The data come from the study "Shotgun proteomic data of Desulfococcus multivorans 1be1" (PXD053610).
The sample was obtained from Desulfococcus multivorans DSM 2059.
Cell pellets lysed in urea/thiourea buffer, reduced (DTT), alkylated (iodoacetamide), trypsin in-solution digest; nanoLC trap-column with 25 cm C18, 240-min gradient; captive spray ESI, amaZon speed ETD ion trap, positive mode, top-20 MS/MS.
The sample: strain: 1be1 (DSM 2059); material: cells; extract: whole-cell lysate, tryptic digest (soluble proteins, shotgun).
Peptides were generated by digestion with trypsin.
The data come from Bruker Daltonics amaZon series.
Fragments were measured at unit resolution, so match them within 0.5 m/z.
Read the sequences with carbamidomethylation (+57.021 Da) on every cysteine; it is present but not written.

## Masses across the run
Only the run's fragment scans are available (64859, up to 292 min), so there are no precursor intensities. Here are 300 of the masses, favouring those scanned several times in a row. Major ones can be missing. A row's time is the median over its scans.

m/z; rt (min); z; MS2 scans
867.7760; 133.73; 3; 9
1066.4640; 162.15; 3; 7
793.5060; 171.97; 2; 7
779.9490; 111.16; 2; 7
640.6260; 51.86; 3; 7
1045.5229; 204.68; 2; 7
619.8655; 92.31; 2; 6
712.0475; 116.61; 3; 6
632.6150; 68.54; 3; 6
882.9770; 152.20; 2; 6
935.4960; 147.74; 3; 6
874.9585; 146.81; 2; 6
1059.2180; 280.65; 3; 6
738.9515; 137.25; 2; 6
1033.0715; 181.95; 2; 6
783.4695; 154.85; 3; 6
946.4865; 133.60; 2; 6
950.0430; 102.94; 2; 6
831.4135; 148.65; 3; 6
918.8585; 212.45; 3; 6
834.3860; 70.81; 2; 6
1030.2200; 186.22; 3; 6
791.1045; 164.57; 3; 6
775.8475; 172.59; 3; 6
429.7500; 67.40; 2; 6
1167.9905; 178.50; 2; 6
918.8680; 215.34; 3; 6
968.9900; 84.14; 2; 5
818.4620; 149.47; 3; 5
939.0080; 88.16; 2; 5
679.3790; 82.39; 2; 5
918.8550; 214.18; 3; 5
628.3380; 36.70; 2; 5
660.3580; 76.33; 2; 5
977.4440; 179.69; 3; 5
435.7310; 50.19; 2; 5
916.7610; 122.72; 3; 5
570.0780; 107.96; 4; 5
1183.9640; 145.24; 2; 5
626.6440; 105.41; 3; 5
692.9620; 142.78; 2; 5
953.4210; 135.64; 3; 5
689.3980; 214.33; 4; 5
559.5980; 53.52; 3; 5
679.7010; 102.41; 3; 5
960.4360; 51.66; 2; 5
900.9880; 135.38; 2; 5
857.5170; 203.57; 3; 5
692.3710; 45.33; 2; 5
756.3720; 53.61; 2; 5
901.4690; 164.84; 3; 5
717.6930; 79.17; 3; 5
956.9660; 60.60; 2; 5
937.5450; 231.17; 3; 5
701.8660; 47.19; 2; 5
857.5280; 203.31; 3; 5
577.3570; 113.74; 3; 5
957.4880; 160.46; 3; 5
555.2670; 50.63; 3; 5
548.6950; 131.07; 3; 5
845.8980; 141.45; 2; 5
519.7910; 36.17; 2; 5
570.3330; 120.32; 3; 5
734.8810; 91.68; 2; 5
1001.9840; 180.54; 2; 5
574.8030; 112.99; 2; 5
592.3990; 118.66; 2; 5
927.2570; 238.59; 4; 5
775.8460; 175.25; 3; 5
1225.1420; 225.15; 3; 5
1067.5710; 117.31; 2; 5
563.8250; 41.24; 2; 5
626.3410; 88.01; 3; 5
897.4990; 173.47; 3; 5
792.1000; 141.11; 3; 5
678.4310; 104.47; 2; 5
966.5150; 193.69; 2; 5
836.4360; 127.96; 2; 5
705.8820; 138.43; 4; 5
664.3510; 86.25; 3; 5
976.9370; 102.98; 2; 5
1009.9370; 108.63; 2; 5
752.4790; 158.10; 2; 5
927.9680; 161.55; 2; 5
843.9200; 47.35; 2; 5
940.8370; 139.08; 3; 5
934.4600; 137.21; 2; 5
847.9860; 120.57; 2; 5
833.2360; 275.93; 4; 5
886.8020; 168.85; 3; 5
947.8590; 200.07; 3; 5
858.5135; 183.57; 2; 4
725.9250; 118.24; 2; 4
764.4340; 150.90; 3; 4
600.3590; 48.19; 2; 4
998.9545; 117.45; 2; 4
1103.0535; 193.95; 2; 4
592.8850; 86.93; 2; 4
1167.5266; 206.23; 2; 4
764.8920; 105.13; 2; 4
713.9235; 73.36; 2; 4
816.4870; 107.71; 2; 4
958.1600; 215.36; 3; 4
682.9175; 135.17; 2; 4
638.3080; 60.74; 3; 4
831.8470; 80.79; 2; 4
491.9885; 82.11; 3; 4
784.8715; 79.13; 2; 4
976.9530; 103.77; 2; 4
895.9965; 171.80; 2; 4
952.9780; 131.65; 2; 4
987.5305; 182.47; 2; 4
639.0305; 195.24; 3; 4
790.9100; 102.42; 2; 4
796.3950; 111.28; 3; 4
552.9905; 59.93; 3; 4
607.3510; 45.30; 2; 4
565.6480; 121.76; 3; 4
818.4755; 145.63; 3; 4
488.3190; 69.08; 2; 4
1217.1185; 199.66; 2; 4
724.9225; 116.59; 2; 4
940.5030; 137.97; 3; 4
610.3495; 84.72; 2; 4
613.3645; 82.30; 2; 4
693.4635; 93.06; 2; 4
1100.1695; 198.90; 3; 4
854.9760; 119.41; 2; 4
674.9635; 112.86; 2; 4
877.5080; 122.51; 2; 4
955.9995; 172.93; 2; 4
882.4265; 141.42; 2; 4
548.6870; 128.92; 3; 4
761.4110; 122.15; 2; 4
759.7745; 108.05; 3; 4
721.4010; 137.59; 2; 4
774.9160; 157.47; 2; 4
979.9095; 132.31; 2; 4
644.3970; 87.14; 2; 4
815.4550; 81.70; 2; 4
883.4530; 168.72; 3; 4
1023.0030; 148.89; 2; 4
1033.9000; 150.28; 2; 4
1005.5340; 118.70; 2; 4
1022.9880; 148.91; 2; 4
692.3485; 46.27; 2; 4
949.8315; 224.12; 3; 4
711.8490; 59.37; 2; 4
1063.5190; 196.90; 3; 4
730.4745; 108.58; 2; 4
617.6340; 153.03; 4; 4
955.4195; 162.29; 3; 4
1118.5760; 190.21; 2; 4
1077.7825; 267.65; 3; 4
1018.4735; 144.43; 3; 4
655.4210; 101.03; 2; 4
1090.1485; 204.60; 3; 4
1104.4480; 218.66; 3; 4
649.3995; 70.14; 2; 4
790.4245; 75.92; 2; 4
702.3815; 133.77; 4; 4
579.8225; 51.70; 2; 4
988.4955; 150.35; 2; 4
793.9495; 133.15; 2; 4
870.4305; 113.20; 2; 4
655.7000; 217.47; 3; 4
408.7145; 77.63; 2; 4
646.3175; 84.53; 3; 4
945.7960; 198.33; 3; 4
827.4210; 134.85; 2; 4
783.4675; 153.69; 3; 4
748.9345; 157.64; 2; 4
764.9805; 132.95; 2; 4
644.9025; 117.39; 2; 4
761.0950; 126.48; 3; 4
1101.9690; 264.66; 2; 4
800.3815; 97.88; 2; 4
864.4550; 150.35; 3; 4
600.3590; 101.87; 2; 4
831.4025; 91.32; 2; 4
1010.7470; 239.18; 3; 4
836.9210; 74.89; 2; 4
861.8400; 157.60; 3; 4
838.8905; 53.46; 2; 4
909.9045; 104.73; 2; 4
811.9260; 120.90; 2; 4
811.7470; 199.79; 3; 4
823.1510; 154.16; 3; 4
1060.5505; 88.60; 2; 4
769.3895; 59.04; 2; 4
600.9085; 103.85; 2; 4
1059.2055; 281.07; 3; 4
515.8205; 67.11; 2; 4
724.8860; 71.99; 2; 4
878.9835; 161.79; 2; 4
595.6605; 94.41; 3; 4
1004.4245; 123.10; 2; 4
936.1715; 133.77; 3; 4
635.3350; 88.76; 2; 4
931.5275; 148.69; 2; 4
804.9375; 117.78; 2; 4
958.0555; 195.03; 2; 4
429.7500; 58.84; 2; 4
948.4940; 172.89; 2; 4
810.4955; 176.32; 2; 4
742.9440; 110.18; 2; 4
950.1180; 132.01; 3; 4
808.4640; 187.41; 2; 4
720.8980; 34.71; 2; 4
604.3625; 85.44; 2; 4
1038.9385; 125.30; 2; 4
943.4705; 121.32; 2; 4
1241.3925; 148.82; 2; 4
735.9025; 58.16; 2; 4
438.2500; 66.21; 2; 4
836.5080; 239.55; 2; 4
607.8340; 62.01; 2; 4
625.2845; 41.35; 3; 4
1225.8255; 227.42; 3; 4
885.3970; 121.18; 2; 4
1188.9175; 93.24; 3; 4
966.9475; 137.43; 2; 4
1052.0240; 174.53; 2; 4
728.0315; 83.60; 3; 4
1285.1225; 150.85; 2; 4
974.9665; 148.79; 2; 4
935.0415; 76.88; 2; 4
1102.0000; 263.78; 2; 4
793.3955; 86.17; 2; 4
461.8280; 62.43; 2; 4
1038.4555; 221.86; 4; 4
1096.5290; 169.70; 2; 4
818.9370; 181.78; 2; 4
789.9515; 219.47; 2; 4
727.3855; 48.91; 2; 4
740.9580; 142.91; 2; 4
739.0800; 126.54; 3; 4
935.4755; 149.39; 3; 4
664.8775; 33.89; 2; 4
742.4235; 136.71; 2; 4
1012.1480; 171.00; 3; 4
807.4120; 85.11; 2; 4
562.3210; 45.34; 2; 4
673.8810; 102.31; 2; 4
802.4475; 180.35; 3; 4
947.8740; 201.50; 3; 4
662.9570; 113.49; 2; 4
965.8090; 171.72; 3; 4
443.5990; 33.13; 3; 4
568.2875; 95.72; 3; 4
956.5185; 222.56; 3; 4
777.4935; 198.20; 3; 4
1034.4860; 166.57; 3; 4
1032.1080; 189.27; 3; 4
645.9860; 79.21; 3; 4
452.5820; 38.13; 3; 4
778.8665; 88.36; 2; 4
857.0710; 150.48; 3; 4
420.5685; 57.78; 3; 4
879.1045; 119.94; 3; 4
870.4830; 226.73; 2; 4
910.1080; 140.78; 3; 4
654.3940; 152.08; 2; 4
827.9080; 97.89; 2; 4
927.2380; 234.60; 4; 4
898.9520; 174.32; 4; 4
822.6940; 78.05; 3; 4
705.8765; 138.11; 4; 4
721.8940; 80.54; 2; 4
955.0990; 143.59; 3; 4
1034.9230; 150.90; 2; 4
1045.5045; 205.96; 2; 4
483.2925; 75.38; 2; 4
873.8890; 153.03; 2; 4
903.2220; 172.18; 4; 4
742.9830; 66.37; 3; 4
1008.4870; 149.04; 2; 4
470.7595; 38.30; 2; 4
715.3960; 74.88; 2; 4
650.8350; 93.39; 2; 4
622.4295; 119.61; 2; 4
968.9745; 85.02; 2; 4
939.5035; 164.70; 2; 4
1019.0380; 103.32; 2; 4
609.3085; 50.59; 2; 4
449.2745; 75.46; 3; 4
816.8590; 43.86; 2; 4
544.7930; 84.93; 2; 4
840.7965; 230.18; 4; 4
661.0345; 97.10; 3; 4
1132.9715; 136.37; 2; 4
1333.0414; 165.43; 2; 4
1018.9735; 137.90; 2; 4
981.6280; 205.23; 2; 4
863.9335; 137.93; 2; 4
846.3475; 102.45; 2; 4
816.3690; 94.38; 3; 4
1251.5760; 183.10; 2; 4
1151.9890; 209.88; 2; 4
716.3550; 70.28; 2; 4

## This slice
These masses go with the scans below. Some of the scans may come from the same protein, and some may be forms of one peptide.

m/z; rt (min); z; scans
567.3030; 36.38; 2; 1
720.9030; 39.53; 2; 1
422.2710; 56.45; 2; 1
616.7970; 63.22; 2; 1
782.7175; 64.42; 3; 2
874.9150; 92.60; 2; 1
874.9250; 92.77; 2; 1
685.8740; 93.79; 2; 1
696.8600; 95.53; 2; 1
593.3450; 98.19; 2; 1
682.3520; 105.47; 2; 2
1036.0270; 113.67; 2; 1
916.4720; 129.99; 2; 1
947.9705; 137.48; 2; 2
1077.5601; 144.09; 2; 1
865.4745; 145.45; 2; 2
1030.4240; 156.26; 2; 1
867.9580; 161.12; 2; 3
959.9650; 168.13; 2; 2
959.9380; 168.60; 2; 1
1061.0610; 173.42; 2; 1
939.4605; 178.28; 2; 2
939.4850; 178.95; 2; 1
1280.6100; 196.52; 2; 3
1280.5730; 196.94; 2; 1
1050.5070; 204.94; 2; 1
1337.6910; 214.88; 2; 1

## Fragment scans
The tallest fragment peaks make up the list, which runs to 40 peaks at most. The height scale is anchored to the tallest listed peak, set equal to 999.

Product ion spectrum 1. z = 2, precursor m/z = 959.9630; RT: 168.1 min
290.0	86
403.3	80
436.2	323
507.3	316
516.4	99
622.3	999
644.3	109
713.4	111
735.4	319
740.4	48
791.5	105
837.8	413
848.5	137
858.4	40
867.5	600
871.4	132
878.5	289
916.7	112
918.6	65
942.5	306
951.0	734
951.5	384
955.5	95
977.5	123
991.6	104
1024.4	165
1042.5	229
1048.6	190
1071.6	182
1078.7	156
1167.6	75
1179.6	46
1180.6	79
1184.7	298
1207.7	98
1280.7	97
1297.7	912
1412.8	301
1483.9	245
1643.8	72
Peak identities:
| m/z | ion |
|---|---|
| 436.2 | y3 |
| 507.3 | y4 |
| 622.3 | y5 |
| 735.4 | y6 |
| 848.5 | y7 |
| 977.5 | y8 |
| 1048.6 | y9 |
| 1179.6 | y10 |
| 867.5 | y16++ |
| 740.4 | b8 |
| 871.4 | b9 |
| 942.5 | b10 |
| 1071.6 | b11 |
| 1184.7 | b12 |
| 1297.7 | b13 |
| 1412.8 | b14 |
| 1483.9 | b15 |
| 1643.8 | b16 |
| 858.4 | y16-H2O++ |
| 1167.6 | b12-NH3 |
| 1280.7 | b13-NH3 |
| 951.0 | prec-H2O++ |
Rank 1: NAPVVGAMMAELIDACEK 99%

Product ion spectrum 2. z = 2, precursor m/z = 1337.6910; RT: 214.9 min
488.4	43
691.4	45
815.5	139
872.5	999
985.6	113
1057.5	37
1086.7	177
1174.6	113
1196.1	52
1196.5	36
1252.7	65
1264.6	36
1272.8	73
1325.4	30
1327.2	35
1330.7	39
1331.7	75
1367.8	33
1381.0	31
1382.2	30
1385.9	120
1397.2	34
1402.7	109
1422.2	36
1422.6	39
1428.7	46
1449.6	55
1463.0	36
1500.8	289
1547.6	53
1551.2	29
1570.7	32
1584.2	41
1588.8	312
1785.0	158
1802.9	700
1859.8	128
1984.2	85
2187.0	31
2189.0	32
Peak identities:
| m/z | ion |
|---|---|
| 488.4 | y4 |
| 815.5 | y7 |
| 872.5 | y8 |
| 985.6 | y9 |
| 1086.7 | y10 |
| 1272.8 | y11 |
| 1385.9 | y12 |
| 1500.8 | y13 |
| 1984.2 | y18 |
| 1196.1 | y21++ |
| 1252.7 | y22++ |
| 691.4 | b6 |
| 1174.6 | b11 |
| 1402.7 | b13 |
| 1588.8 | b14 |
| 1802.9 | b16 |
| 1859.8 | b17 |
| 2187.0 | b20 |
| 1367.8 | y12-H2O |
| 1570.7 | b14-H2O |
| 1785.0 | b16-H2O |
Rank 1: VAIYDEPDTGIDLWTIGPMVEVLK 99%

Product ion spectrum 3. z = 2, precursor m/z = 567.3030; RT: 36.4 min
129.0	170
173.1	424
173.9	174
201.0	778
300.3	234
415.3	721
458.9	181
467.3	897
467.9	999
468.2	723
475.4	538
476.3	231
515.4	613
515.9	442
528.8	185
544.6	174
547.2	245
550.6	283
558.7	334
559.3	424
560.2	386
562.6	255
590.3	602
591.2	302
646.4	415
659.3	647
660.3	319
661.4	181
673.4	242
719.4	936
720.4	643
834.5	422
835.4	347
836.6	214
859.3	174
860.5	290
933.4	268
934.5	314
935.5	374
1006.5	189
Peak identities:
| m/z | ion |
|---|---|
| 475.4 | y4 |
| 590.3 | y5 |
| 719.4 | y6 |
| 834.5 | y7 |
| 933.4 | y8 |
| 467.3 | y8++ |
| 201.0 | b2 |
| 300.3 | b3 |
| 415.3 | b4 |
| 659.3 | b6 |
| 859.3 | b8 |
| 129.0 | y1-H2O |
| 173.1 | a2 |
| 476.3 | y4 iso1 |
| 591.2 | y5 iso1 |
| 660.3 | b6 iso1 |
Rank 1: SLVDEDTVKK 99%

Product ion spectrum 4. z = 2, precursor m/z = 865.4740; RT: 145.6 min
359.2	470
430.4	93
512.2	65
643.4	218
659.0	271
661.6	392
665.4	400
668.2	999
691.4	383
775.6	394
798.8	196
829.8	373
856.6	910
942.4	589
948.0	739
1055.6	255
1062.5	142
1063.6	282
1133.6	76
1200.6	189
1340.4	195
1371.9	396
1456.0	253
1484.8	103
Peak identities:
| m/z | ion |
|---|---|
| 359.2 | y3 |
| 430.4 | y4 |
| 775.6 | y7 |
| 1062.5 | y10 |
| 1133.6 | y11 |
| 668.2 | b7 |
| 1371.9 | b14 |
| 1484.8 | b15 |
| 643.4 | y6-NH3 |
| 856.6 | prec-H2O++ |
Rank 1: DLLAIAAGTEDETALAR 90%

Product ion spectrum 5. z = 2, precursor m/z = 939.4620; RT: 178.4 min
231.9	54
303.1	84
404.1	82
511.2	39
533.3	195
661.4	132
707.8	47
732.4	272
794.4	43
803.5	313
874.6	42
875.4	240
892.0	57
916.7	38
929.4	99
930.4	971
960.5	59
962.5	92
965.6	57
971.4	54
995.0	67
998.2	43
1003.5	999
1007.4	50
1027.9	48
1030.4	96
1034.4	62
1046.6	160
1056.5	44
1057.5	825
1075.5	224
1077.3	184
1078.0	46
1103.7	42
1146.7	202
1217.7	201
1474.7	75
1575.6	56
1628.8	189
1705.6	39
Peak identities:
| m/z | ion |
|---|---|
| 303.1 | y3 |
| 404.1 | y4 |
| 533.3 | y5 |
| 661.4 | y6 |
| 732.4 | y7 |
| 803.5 | y8 |
| 916.7 | y9 |
| 1003.5 | y10 |
| 875.4 | b8 |
| 962.5 | b9 |
| 1075.5 | b10 |
| 1146.7 | b11 |
| 1217.7 | b12 |
| 1474.7 | b14 |
| 1575.6 | b15 |
| 1057.5 | b10-H2O |
| 1628.8 | b16-H2O |
| 930.4 | prec-H2O++ |
Rank 1: (pyro)-QTTLYDAVSLAAQETAGR 99%

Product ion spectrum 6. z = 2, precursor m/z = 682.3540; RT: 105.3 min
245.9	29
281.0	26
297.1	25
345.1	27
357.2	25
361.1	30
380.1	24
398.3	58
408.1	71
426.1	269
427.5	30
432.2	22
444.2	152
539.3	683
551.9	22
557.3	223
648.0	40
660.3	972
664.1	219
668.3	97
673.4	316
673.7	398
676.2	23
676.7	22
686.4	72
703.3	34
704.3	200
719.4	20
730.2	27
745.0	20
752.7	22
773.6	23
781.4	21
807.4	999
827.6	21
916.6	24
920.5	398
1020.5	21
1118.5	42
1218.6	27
Peak identities:
| m/z | ion |
|---|---|
| 361.1 | y3 |
| 432.2 | y4 |
| 660.3 | y6 |
| 807.4 | y7 |
| 920.5 | y8 |
| 345.1 | b3 |
| 444.2 | b4 |
| 557.3 | b5 |
| 704.3 | b6 |
| 1118.5 | b10 |
| 426.1 | b4-H2O |
| 539.3 | b5-H2O |
| 686.4 | b6-H2O |
| 673.7 | prec-H2O++ |
Rank 1: ENTVLFPMADAR 99%

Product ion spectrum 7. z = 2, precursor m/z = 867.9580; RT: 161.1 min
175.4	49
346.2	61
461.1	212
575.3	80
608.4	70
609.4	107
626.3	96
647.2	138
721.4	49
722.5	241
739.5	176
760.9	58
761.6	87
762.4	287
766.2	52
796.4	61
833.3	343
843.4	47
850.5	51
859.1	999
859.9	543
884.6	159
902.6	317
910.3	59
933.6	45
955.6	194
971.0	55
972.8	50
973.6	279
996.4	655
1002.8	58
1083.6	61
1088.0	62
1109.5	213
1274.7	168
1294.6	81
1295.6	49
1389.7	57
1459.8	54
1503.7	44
Peak identities:
| m/z | ion |
|---|---|
| 346.2 | y3 |
| 461.1 | y4 |
| 647.2 | y5 |
| 762.4 | y6 |
| 833.3 | y7 |
| 996.4 | y8 |
| 1109.5 | y9 |
| 1294.6 | y11 |
| 760.9 | y13++ |
| 626.3 | b6 |
| 739.5 | b7 |
| 902.6 | b8 |
| 973.6 | b9 |
| 1274.7 | b11 |
| 1389.7 | b12 |
| 608.4 | b6-H2O |
| 609.4 | b6-NH3 |
| 721.4 | b7-H2O |
| 722.5 | b7-NH3 |
| 884.6 | b8-H2O |
| 955.6 | b9-H2O |
| 859.1 | prec-H2O++ |
| 1295.6 | y11 iso1 |
Rank 1: TLLLNAIYADWDNGR 99%

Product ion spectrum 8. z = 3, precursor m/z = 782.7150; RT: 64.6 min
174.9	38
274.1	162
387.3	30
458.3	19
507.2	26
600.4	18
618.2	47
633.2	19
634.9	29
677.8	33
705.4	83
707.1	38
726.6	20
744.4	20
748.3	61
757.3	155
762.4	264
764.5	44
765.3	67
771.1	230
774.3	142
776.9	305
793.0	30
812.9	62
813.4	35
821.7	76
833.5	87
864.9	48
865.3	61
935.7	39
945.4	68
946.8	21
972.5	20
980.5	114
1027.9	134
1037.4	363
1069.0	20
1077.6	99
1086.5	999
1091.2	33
Peak identities:
| m/z | ion |
|---|---|
| 174.9 | y1 |
| 274.1 | y2 |
| 387.3 | y3 |
| 458.3 | y4 |
| 618.2 | y5 |
| 705.4 | y6 |
| 762.4 | y7 |
| 833.5 | y8 |
| 774.3 | y16++ |
| 634.9 | b12++ |
| 707.1 | b14++ |
| 757.3 | b15++ |
| 793.0 | b16++ |
| 821.7 | b17++ |
| 864.9 | b18++ |
| 980.5 | b20++ |
| 1037.4 | b21++ |
| 1086.5 | b22++ |
| 744.4 | y7-H2O |
| 748.3 | b15-H2O++ |
| 1027.9 | b21-H2O++ |
| 1077.6 | b22-H2O++ |
| 776.9 | prec-H2O+++ |
Rank 1: TLNVDKQPDAGEGSTAGSCAIVR 99%

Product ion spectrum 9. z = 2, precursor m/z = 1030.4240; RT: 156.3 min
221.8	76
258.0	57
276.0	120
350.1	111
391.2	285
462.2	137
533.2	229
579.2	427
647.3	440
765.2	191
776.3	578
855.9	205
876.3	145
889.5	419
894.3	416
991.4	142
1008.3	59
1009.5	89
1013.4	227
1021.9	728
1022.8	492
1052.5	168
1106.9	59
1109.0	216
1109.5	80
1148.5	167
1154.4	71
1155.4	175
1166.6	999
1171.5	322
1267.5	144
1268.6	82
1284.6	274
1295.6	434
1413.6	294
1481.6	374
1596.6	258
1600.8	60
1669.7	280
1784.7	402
Peak identities:
| m/z | ion |
|---|---|
| 276.0 | y2 |
| 391.2 | y3 |
| 462.2 | y4 |
| 533.2 | y5 |
| 647.3 | y6 |
| 776.3 | y7 |
| 889.5 | y8 |
| 1052.5 | y9 |
| 1166.6 | y10 |
| 1295.6 | y11 |
| 1481.6 | y12 |
| 1596.6 | y13 |
| 855.9 | y14++ |
| 350.1 | b2 |
| 579.2 | b4 |
| 765.2 | b5 |
| 894.3 | b6 |
| 1008.3 | b7 |
| 1171.5 | b8 |
| 1284.6 | b9 |
| 1413.6 | b10 |
| 1669.7 | b13 |
| 1784.7 | b14 |
| 1148.5 | y10-H2O |
| 876.3 | b6-H2O |
| 991.4 | b7-NH3 |
| 1154.4 | b8-NH3 |
| 1267.5 | b9-NH3 |
| 1268.6 | b9-NH3 iso1 |
Rank 1: YWNDWENYLENAADEK 99%

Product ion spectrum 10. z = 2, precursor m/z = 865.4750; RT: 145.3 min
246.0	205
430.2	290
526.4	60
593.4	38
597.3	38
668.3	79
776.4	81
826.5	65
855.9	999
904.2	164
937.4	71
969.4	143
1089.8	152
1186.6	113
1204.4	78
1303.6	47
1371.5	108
Same precursor as scan 4 and at about the same time. The peaks in common include scan 4's b7, b14 and y4.
Peak identities:
| m/z | ion |
|---|---|
| 246.0 | y2 |
| 430.2 | y4 |
| 904.2 | y8 |
| 1204.4 | y12 |
| 526.4 | b5 |
| 597.3 | b6 |
| 668.3 | b7 |
| 826.5 | b9 |
| 1371.5 | b14 |
| 1186.6 | y12-H2O |
| 937.4 | b10-H2O |
Rank 1: DLLAIAAGTEDETALAR 90%

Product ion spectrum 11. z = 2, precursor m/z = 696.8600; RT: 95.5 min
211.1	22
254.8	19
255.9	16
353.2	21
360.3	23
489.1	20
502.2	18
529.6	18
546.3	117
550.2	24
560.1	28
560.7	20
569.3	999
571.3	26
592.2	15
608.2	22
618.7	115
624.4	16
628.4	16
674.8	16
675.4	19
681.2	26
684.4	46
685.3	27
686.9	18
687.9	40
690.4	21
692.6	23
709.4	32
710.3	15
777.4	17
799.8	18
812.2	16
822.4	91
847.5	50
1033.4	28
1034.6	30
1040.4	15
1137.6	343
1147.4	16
Peak identities:
| m/z | ion |
|---|---|
| 360.3 | y3 |
| 546.3 | y5 |
| 709.4 | y6 |
| 822.4 | y7 |
| 1137.6 | y10 |
| 569.3 | y10++ |
| 618.7 | y11++ |
| 353.2 | b4 |
| 571.3 | b6 |
| 684.4 | b7 |
| 847.5 | b8 |
| 1033.4 | b10 |
| 687.9 | prec-H2O++ |
| 710.3 | y6 iso1 |
Rank 1: VGVPSMLYGENVK 99%

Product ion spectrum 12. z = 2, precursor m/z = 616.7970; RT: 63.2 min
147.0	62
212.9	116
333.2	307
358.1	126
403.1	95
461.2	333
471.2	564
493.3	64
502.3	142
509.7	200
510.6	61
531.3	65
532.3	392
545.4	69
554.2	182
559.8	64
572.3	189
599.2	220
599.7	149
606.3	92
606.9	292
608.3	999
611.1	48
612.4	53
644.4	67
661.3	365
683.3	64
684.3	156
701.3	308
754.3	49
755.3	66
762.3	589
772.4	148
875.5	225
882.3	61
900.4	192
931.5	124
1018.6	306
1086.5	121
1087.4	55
Peak identities:
| m/z | ion |
|---|---|
| 147.0 | y1 |
| 333.2 | y2 |
| 461.2 | y3 |
| 532.3 | y4 |
| 661.3 | y5 |
| 762.3 | y6 |
| 875.5 | y7 |
| 502.3 | y8++ |
| 358.1 | b3 |
| 471.2 | b4 |
| 572.3 | b5 |
| 701.3 | b6 |
| 772.4 | b7 |
| 900.4 | b8 |
| 1086.5 | b9 |
| 644.4 | y5-NH3 |
| 493.3 | y8-H2O++ |
| 212.9 | b2-NH3 |
| 554.2 | b5-H2O |
| 683.3 | b6-H2O |
| 684.3 | b6-NH3 |
| 754.3 | b7-H2O |
| 755.3 | b7-NH3 |
| 882.3 | b8-H2O |
| 608.3 | prec-H2O++ |
| 1087.4 | b9 iso1 |
Rank 1: DNQLTEAQWK 99%

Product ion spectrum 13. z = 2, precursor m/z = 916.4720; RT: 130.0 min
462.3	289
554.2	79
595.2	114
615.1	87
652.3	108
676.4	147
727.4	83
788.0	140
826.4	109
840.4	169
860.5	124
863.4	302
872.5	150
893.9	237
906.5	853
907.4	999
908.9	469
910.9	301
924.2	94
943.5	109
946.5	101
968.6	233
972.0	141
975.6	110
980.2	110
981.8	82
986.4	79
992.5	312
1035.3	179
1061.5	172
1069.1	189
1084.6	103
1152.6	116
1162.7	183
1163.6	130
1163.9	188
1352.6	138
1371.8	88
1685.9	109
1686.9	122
Peak identities:
| m/z | ion |
|---|---|
| 462.3 | y4 |
| 676.4 | y6 |
| 992.5 | y9 |
| 1162.7 | y11 |
| 727.4 | b7 |
| 840.4 | b8 |
| 968.6 | b9 |
| 1685.9 | b16 |
| 975.6 | y9-NH3 |
| 652.3 | b6-H2O |
| 907.4 | prec-H2O++ |
| 1163.6 | y11 iso1 |
| 1686.9 | b16 iso1 |
Rank 1: EALNEIGIQGMTISEVK 90%

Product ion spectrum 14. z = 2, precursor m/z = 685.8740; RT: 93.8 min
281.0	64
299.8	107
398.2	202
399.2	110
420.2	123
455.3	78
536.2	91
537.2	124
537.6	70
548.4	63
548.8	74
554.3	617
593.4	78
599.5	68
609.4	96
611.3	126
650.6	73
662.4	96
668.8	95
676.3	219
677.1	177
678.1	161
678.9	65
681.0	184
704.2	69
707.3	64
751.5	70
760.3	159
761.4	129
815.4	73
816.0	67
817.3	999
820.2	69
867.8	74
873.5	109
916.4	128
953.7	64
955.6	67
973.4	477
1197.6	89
Peak identities:
| m/z | ion |
|---|---|
| 548.4 | y4 |
| 760.3 | y6 |
| 817.3 | y7 |
| 916.4 | y8 |
| 973.4 | y9 |
| 398.2 | b5 |
| 455.3 | b6 |
| 554.3 | b7 |
| 611.3 | b8 |
| 1197.6 | y12-NH3 |
| 593.4 | b8-H2O |
| 537.2 | y10++ or b7-NH3 |
Rank 1: VGAAVGVGPDMLER 90%

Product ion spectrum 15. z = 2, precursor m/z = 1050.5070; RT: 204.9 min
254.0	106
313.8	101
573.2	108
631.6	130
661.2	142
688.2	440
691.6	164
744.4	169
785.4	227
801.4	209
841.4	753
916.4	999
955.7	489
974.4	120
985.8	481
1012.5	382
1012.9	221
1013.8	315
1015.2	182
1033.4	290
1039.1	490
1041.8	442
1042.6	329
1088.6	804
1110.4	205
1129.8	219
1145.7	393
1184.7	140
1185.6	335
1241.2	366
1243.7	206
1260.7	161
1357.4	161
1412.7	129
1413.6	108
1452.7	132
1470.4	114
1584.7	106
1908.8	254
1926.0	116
Peak identities:
| m/z | ion |
|---|---|
| 631.6 | y5 |
| 744.4 | y6 |
| 841.4 | y7 |
| 955.7 | y8 |
| 1012.5 | y9 |
| 1184.7 | y11 |
| 1412.7 | y13 |
| 573.2 | b6 |
| 688.2 | b7 |
| 801.4 | b8 |
| 916.4 | b9 |
| 1088.6 | b11 |
| 1145.7 | b12 |
| 1584.7 | b16 |
| 1926.0 | b19 |
| 1110.4 | y10-NH3 |
| 1452.7 | b15-NH3 |
| 1908.8 | b19-NH3 |
| 1041.8 | prec-H2O++ |
| 1413.6 | y13 iso1 |
Rank 1: GLASMLDLDGDGNPLDDILR 99%

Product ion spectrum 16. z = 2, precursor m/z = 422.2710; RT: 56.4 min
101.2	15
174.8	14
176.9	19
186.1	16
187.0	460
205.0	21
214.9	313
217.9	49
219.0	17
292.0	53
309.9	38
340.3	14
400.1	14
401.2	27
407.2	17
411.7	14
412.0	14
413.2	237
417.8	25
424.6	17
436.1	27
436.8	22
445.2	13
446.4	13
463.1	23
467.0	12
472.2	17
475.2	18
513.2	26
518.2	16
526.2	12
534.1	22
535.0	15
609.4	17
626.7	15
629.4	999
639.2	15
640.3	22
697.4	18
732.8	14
Peak identities: no assignments
Rank 1: no reliable match

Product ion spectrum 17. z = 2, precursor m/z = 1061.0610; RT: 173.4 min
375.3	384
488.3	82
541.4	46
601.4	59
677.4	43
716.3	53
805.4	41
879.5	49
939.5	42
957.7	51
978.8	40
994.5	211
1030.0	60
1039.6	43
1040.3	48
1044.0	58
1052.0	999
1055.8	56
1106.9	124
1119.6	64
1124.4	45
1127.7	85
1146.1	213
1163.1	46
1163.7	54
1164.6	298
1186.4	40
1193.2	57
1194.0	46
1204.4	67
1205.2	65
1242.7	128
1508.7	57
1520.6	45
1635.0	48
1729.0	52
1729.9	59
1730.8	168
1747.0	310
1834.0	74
Peak identities:
| m/z | ion |
|---|---|
| 375.3 | y3 |
| 488.3 | y4 |
| 601.4 | y5 |
| 716.3 | y6 |
| 879.5 | y7 |
| 994.5 | y8 |
| 1164.6 | y10 |
| 1508.7 | y13 |
| 957.7 | b9 |
| 1127.7 | b11 |
| 1242.7 | b12 |
| 1520.6 | b14 |
| 1747.0 | b16 |
| 1834.0 | b17 |
| 939.5 | b9-H2O |
| 1729.0 | b16-H2O |
| 1052.0 | prec-H2O++ |
Rank 1: LVSTVLENTGLDYDLISLR 99%

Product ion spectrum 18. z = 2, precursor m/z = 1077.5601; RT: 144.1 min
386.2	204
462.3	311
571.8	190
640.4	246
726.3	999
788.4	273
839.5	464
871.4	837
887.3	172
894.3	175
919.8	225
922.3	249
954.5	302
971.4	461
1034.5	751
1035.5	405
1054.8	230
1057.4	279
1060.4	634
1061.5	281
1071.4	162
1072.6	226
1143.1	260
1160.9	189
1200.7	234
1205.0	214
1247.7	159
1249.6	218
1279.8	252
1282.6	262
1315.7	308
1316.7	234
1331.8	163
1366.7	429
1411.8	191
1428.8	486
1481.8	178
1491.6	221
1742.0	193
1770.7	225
Peak identities:
| m/z | ion |
|---|---|
| 726.3 | y6 |
| 839.5 | y7 |
| 954.5 | y8 |
| 1279.8 | y11 |
| 640.4 | y11++ |
| 1366.7 | y12 |
| 1481.8 | y13 |
| 1742.0 | y15 |
| 871.4 | y15++ |
| 922.3 | y16++ |
| 971.4 | y17++ |
| 788.4 | b7 |
| 1200.7 | b11 |
| 1315.7 | b12 |
| 1428.8 | b13 |
| 1316.7 | b12 iso1 |
Rank 1: IVVTPYDSPEVDLPEDIPR 99%

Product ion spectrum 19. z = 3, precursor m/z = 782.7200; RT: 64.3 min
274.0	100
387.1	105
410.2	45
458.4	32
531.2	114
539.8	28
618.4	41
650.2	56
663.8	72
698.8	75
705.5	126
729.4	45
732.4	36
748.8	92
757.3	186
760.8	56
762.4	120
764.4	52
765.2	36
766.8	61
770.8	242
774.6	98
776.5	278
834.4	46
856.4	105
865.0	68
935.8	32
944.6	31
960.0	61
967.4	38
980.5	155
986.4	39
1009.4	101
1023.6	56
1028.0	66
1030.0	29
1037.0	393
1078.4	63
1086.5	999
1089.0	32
Same precursor as scan 8 and at about the same time. Recurring here: that scan's b20++, b21++, b22++, y2, y3, y5, y7 and y16++.
Peak identities:
| m/z | ion |
|---|---|
| 274.0 | y2 |
| 387.1 | y3 |
| 618.4 | y5 |
| 762.4 | y7 |
| 1078.4 | y11 |
| 539.8 | y11++ |
| 774.6 | y16++ |
| 960.0 | y19++ |
| 1009.4 | y20++ |
| 757.3 | b15++ |
| 865.0 | b18++ |
| 980.5 | b20++ |
| 1037.0 | b21++ |
| 1086.5 | b22++ |
| 410.2 | b4-H2O |
| 935.8 | b19-H2O++ |
| 1028.0 | b21-H2O++ |
| 531.2 | y11-NH3++ or y11-H2O++ |
| 705.5 | y6 or y21-H2O+++ |
| 776.5 | prec-H2O+++ |
Rank 1: TLNVDKQPDAGEGSTAGSCAIVR 99%

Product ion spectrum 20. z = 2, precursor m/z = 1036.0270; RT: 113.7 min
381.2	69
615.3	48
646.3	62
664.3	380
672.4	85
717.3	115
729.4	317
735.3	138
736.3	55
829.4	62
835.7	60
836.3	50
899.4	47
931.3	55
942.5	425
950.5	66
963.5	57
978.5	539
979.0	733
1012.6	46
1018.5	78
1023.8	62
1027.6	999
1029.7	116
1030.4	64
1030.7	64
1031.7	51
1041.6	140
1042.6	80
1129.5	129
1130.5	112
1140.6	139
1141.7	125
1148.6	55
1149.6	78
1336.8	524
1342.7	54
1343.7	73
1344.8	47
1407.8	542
Peak identities:
| m/z | ion |
|---|---|
| 381.2 | y3 |
| 615.3 | y5 |
| 672.4 | y6 |
| 729.4 | y7 |
| 942.5 | y9 |
| 1041.6 | y10 |
| 1140.6 | y11 |
| 1336.8 | y13 |
| 1407.8 | y14 |
| 835.7 | y16++ |
| 899.4 | y17++ |
| 979.0 | y19++ |
| 664.3 | b6 |
| 735.3 | b7 |
| 931.3 | b9 |
| 1129.5 | b11 |
| 1342.7 | b13 |
| 646.3 | b6-H2O |
| 717.3 | b7-H2O |
| 1012.6 | b10-H2O |
| 736.3 | b7 iso1 |
| 1042.6 | y10 iso1 |
| 1130.5 | b11 iso1 |
| 1141.7 | y11 iso1 |
Rank 1: DGTQFDAPVVVNVGGPHSFK 99%

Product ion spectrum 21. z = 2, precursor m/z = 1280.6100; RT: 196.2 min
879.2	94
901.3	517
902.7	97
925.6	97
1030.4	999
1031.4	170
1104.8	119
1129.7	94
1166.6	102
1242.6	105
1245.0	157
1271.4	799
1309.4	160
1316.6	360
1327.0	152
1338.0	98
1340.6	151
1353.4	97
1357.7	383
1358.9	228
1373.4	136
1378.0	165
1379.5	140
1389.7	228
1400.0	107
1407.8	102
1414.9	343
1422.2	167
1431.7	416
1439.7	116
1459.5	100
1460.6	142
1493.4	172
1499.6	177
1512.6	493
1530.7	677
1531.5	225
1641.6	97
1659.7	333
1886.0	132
Peak identities:
| m/z | ion |
|---|---|
| 901.3 | y8 |
| 1030.4 | y9 |
| 1129.7 | y10 |
| 1242.6 | y11 |
| 1357.7 | y12 |
| 902.7 | y16++ |
| 1431.7 | b13 |
| 1530.7 | b14 |
| 1659.7 | b15 |
| 1886.0 | b17 |
| 1340.6 | y12-NH3 |
| 1439.7 | y13-NH3 |
| 1512.6 | b14-H2O |
| 1641.6 | b15-H2O |
| 1271.4 | prec-H2O++ |
| 1031.4 | y9 iso1 |
Rank 1: NDAETLIMESVDLVEPEGEGAWR 90%

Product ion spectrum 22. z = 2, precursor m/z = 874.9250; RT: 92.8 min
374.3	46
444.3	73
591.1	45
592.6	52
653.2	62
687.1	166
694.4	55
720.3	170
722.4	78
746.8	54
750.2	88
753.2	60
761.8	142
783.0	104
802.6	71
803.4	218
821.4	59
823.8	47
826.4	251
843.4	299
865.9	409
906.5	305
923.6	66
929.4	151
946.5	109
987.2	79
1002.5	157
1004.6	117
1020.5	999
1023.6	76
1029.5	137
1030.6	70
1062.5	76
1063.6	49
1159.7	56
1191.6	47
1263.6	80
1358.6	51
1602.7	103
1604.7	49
Peak identities:
| m/z | ion |
|---|---|
| 374.3 | y3 |
| 720.3 | y6 |
| 906.5 | y7 |
| 1062.5 | y9 |
| 1191.6 | y10 |
| 761.8 | y13++ |
| 687.1 | b6 |
| 843.4 | b8 |
| 1029.5 | b9 |
| 1602.7 | b14 |
| 826.4 | b8-NH3 |
| 1358.6 | b12-NH3 |
| 865.9 | prec-H2O++ |
| 1030.6 | b9 iso1 |
| 1063.6 | y9 iso1 |
Rank 1: INQMAEGVWEGCNIK 99%

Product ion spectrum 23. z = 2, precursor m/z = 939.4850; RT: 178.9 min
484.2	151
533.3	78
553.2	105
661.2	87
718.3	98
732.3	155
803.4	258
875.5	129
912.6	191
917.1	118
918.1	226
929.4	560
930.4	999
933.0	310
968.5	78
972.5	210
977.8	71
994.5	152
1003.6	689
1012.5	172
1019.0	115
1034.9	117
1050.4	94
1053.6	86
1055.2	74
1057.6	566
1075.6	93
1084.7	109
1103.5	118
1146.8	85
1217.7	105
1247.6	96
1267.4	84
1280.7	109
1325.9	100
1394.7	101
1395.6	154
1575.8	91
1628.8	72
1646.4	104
Same precursor as scan 5. Shared peaks include scan 5's b11, b12, b15, y5, y6, y7, y8 and y10.
Peak identities:
| m/z | ion |
|---|---|
| 533.3 | y5 |
| 661.2 | y6 |
| 732.3 | y7 |
| 803.4 | y8 |
| 1003.6 | y10 |
| 875.5 | b8 |
| 1075.6 | b10 |
| 1146.8 | b11 |
| 1217.7 | b12 |
| 1575.8 | b15 |
| 1057.6 | b10-H2O |
| 1628.8 | b16-H2O |
| 930.4 | prec-H2O++ |
Rank 1: (pyro)-QTTLYDAVSLAAQETAGR 90%

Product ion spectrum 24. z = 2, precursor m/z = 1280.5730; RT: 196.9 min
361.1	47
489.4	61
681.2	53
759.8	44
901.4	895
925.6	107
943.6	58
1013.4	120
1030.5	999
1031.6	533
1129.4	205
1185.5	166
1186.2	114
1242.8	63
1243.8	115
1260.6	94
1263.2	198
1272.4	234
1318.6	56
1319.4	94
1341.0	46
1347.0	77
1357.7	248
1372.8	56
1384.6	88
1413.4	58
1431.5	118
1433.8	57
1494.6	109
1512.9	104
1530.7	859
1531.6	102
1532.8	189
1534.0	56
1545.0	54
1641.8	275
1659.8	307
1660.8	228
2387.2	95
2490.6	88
Same precursor as scan 21. Shared peaks include that scan's b13, b14, b15, y8, y9, y10, y11 and y12.
Peak identities:
| m/z | ion |
|---|---|
| 361.1 | y2 |
| 489.4 | y4 |
| 901.4 | y8 |
| 1030.5 | y9 |
| 1129.4 | y10 |
| 1242.8 | y11 |
| 1357.7 | y12 |
| 1318.6 | b12 |
| 1431.5 | b13 |
| 1530.7 | b14 |
| 1659.8 | b15 |
| 1013.4 | y9-NH3 |
| 1185.5 | b11-H2O |
| 1413.4 | b13-H2O |
| 1512.9 | b14-H2O |
| 1641.8 | b15-H2O |
| 1272.4 | prec-NH3++ |
| 1031.6 | y9 iso1 |
| 1531.6 | b14 iso1 |
| 1660.8 | b15 iso1 |
Rank 1: NDAETLIMESVDLVEPEGEGAWR 90%

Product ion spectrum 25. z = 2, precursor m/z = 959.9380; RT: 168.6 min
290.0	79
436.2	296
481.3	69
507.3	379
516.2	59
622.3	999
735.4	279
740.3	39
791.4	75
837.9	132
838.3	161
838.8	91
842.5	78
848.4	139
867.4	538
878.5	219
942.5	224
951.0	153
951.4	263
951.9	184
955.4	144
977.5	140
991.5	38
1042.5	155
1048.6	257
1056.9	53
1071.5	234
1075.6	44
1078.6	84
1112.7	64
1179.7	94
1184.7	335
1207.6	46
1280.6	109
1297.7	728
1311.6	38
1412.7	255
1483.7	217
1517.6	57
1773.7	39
The same precursor as scan 1. The peaks in common include that scan's y4, y5, y6, y7, y8, y9, y10 and y16++.
Peak identities:
| m/z | ion |
|---|---|
| 436.2 | y3 |
| 507.3 | y4 |
| 622.3 | y5 |
| 735.4 | y6 |
| 848.4 | y7 |
| 977.5 | y8 |
| 1048.6 | y9 |
| 1179.7 | y10 |
| 867.4 | y16++ |
| 481.3 | b5 |
| 740.3 | b8 |
| 942.5 | b10 |
| 1071.5 | b11 |
| 1184.7 | b12 |
| 1297.7 | b13 |
| 1412.7 | b14 |
| 1483.7 | b15 |
| 1280.6 | b13-NH3 |
| 951.0 | prec-H2O++ |
| 951.9 | prec-NH3++ |
Rank 1: NAPVVGAMMAELIDACEK 99%

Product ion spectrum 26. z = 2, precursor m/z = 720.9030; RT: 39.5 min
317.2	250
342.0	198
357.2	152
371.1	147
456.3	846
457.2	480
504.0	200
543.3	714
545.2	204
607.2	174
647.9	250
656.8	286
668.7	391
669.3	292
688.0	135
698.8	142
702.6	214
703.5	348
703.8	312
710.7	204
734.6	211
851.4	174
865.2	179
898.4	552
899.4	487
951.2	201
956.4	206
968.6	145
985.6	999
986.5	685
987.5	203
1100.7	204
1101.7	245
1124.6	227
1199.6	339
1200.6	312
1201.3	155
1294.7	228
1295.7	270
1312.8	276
Peak identities:
| m/z | ion |
|---|---|
| 317.2 | y3 |
| 898.4 | y9 |
| 985.6 | y10 |
| 1100.7 | y11 |
| 1199.6 | y12 |
| 456.3 | b4 |
| 543.3 | b5 |
| 851.4 | b8 |
| 1124.6 | b11 |
| 1294.7 | b13 |
| 647.9 | b13++ |
| 968.6 | y10-NH3 |
| 986.5 | y10 iso1 |
| 1200.6 | y12 iso1 |
Rank 1: IKVDSPPNSGEAVK 99%

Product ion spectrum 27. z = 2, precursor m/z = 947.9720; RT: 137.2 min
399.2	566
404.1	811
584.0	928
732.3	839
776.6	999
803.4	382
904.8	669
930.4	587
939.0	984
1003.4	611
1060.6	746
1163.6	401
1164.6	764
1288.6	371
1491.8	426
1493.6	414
Compared with scan 23, this peptide measures about 16.97 Da heavier. The peaks in common include that scan's y7, y8 and y10. Moved by the same mass: scan 23's b11 to 1163.6.
Peak identities:
| m/z | ion |
|---|---|
| 404.1 | y4 |
| 732.3 | y7 |
| 803.4 | y8 |
| 1003.4 | y10 |
| 1288.6 | y13 |
| 1163.6 | b11 |
| 1491.8 | b14 |
| 939.0 | prec-H2O++ |
Rank 1: QTTLYDAVSLAAQETAGR 90%

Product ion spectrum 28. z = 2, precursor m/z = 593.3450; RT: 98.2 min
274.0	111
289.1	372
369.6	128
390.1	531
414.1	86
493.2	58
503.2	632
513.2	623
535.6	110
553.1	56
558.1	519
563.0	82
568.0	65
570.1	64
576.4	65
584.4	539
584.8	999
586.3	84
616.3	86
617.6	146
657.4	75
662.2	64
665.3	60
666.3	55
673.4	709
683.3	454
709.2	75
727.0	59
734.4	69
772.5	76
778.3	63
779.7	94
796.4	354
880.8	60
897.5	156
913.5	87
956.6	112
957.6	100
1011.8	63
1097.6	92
Peak identities:
| m/z | ion |
|---|---|
| 289.1 | y2 |
| 390.1 | y3 |
| 503.2 | y4 |
| 616.3 | y5 |
| 673.4 | y6 |
| 772.5 | y7 |
| 414.1 | b4 |
| 513.2 | b5 |
| 683.3 | b7 |
| 796.4 | b8 |
| 897.5 | b9 |
| 553.1 | b6-NH3 |
| 665.3 | b7-H2O |
| 778.3 | b8-H2O |
| 584.8 | prec-H2O++ |
Rank 1: GDQLVGILTNR 99%

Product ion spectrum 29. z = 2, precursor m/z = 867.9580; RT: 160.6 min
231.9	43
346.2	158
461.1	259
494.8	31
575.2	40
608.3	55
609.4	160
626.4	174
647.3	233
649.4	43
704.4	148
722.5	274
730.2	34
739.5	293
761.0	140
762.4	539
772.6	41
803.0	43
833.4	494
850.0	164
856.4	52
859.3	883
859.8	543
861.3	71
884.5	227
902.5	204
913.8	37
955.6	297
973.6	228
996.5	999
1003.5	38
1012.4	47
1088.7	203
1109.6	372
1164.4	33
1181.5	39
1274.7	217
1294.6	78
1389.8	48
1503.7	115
The same precursor as scan 7 and at about the same time. The peaks in common include that scan's y4, y5, y6, y7, y8, y9, y11 and y13++.
Peak identities:
| m/z | ion |
|---|---|
| 346.2 | y3 |
| 461.1 | y4 |
| 647.3 | y5 |
| 762.4 | y6 |
| 833.4 | y7 |
| 996.5 | y8 |
| 1109.6 | y9 |
| 1294.6 | y11 |
| 704.4 | y12++ |
| 761.0 | y13++ |
| 626.4 | b6 |
| 739.5 | b7 |
| 902.5 | b8 |
| 973.6 | b9 |
| 1088.7 | b10 |
| 1274.7 | b11 |
| 1389.8 | b12 |
| 608.3 | b6-H2O |
| 609.4 | b6-NH3 |
| 722.5 | b7-NH3 |
| 884.5 | b8-H2O |
| 955.6 | b9-H2O |
| 1503.7 | b13 or y13-NH3 |
| 859.3 | prec-H2O++ |
| 859.8 | prec-NH3++ |
Rank 1: TLLLNAIYADWDNGR 99%

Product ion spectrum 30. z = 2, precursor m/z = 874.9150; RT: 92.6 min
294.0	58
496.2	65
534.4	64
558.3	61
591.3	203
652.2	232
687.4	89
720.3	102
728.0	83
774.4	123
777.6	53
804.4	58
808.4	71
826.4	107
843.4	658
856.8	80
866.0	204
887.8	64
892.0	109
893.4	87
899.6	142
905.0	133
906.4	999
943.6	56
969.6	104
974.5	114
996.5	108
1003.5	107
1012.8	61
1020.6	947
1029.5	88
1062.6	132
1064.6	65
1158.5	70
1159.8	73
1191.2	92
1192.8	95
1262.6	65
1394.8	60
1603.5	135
The same precursor as scan 22 and at about the same time. Recurring here: that scan's b6, b8, b9, y6, y7 and y9.
Peak identities:
| m/z | ion |
|---|---|
| 534.4 | y4 |
| 591.3 | y5 |
| 720.3 | y6 |
| 906.4 | y7 |
| 1062.6 | y9 |
| 1262.6 | y11 |
| 558.3 | b5 |
| 687.4 | b6 |
| 843.4 | b8 |
| 1029.5 | b9 |
| 1158.5 | b10 |
| 826.4 | b8-NH3 |
| 866.0 | prec-H2O++ |
Rank 1: INQMAEGVWEGCNIK 99%

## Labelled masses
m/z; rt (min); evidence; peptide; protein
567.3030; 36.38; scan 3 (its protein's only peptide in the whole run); SLVDEDTVKK; Uncharacterized protein (S7TPW0) (rests on one peptide)
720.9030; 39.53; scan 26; IKVDSPPNSGEAVK; VWFA-related domain-containing protein (S7UUE8)
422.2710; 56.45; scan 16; unknown; -
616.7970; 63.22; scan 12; DNQLTEAQWK; FAD dependent oxidoreductase (S7U0M9)
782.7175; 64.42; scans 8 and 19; TLNVDKQPDAGEGSTAGSCAIVR; FAD dependent oxidoreductase (S7U0M9)
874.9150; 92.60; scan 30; INQMAEGVWEGCNIK; FAD dependent oxidoreductase (S7U0M9)
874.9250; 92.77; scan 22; INQMAEGVWEGCNIK; FAD dependent oxidoreductase (S7U0M9)
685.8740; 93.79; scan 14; VGAAVGVGPDMLER; guaB
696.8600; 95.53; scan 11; VGVPSMLYGENVK; NADPH-dependent FMN reductase (S7TPM4)
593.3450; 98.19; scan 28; GDQLVGILTNR; guaB
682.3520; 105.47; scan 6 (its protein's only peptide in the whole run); ENTVLFPMADAR; Hemerythrin HHE cation binding domain protein (S7TX48) (rests on one peptide)
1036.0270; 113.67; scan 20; DGTQFDAPVVVNVGGPHSFK; FAD dependent oxidoreductase (S7U0M9)
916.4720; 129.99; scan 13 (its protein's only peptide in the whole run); EALNEIGIQGMTISEVK; Nitrogen regulatory protein P-II (S7TXK1) (rests on one peptide)
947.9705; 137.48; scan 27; QTTLYDAVSLAAQETAGR; VWFA-related domain-containing protein (S7UUE8)
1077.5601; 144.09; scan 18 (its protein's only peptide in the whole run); IVVTPYDSPEVDLPEDIPR; kdsB (rests on one peptide)
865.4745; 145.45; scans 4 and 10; DLLAIAAGTEDETALAR; ABC transporter related protein (S7VAR6)
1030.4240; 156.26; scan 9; YWNDWENYLENAADEK; FAD dependent oxidoreductase (S7U0M9)
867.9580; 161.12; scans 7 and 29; TLLLNAIYADWDNGR; VWFA-related domain-containing protein (S7UUE8)
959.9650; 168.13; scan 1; NAPVVGAMMAELIDACEK; FAD dependent oxidoreductase (S7U0M9)
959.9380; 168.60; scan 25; NAPVVGAMMAELIDACEK; FAD dependent oxidoreductase (S7U0M9)
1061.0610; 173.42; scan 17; LVSTVLENTGLDYDLISLR; NADPH-dependent FMN reductase (S7TPM4)
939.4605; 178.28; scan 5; (pyro)-QTTLYDAVSLAAQETAGR; VWFA-related domain-containing protein (S7UUE8)
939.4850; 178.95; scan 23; (pyro)-QTTLYDAVSLAAQETAGR; VWFA-related domain-containing protein (S7UUE8)
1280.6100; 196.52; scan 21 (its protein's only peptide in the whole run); NDAETLIMESVDLVEPEGEGAWR; RNA-binding protein (S7UQ60) (rests on one peptide)
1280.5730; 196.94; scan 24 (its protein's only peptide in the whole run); NDAETLIMESVDLVEPEGEGAWR; RNA-binding protein (S7UQ60) (rests on one peptide)
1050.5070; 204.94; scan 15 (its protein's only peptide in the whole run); GLASMLDLDGDGNPLDDILR; DUF937 domain-containing protein (S7TJD0) (rests on one peptide)
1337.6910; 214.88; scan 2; VAIYDEPDTGIDLWTIGPMVEVLK; ABC transporter related protein (S7VAR6)

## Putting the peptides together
- Scans 1, 8, 9, 12, 19, 20, 22, 25 and 30: 6 peptides of FAD dependent oxidoreductase (dsmv_1465, S7U0M9). These scans cover residues 30-52, 70-85, 214-248, 321-330 and 387-404 of its 446 residues.
- Scans 2, 4 and 10: 2 peptides of ABC transporter related protein (dsmv_1164, S7VAR6). These scans cover residues 105-121 and 162-185 of its 254 residues.
- Scans 5, 7, 23, 26, 27 and 29: 3 peptides of VWFA-related domain-containing protein (dsmv_0693, S7UUE8). These scans cover residues 275-307 and 413-426 of its 432 residues.
- Scans 11 and 17: 2 peptides of NADPH-dependent FMN reductase (dsmv_0291, S7TPM4). These scans cover residues 23-41 and 168-180 of its 235 residues.
- Scans 14 and 28: 2 peptides of Inosine-5'-monophosphate dehydrogenase (guaB, S7VEW6). These scans cover residues 127-137 and 219-232 of its 487 residues.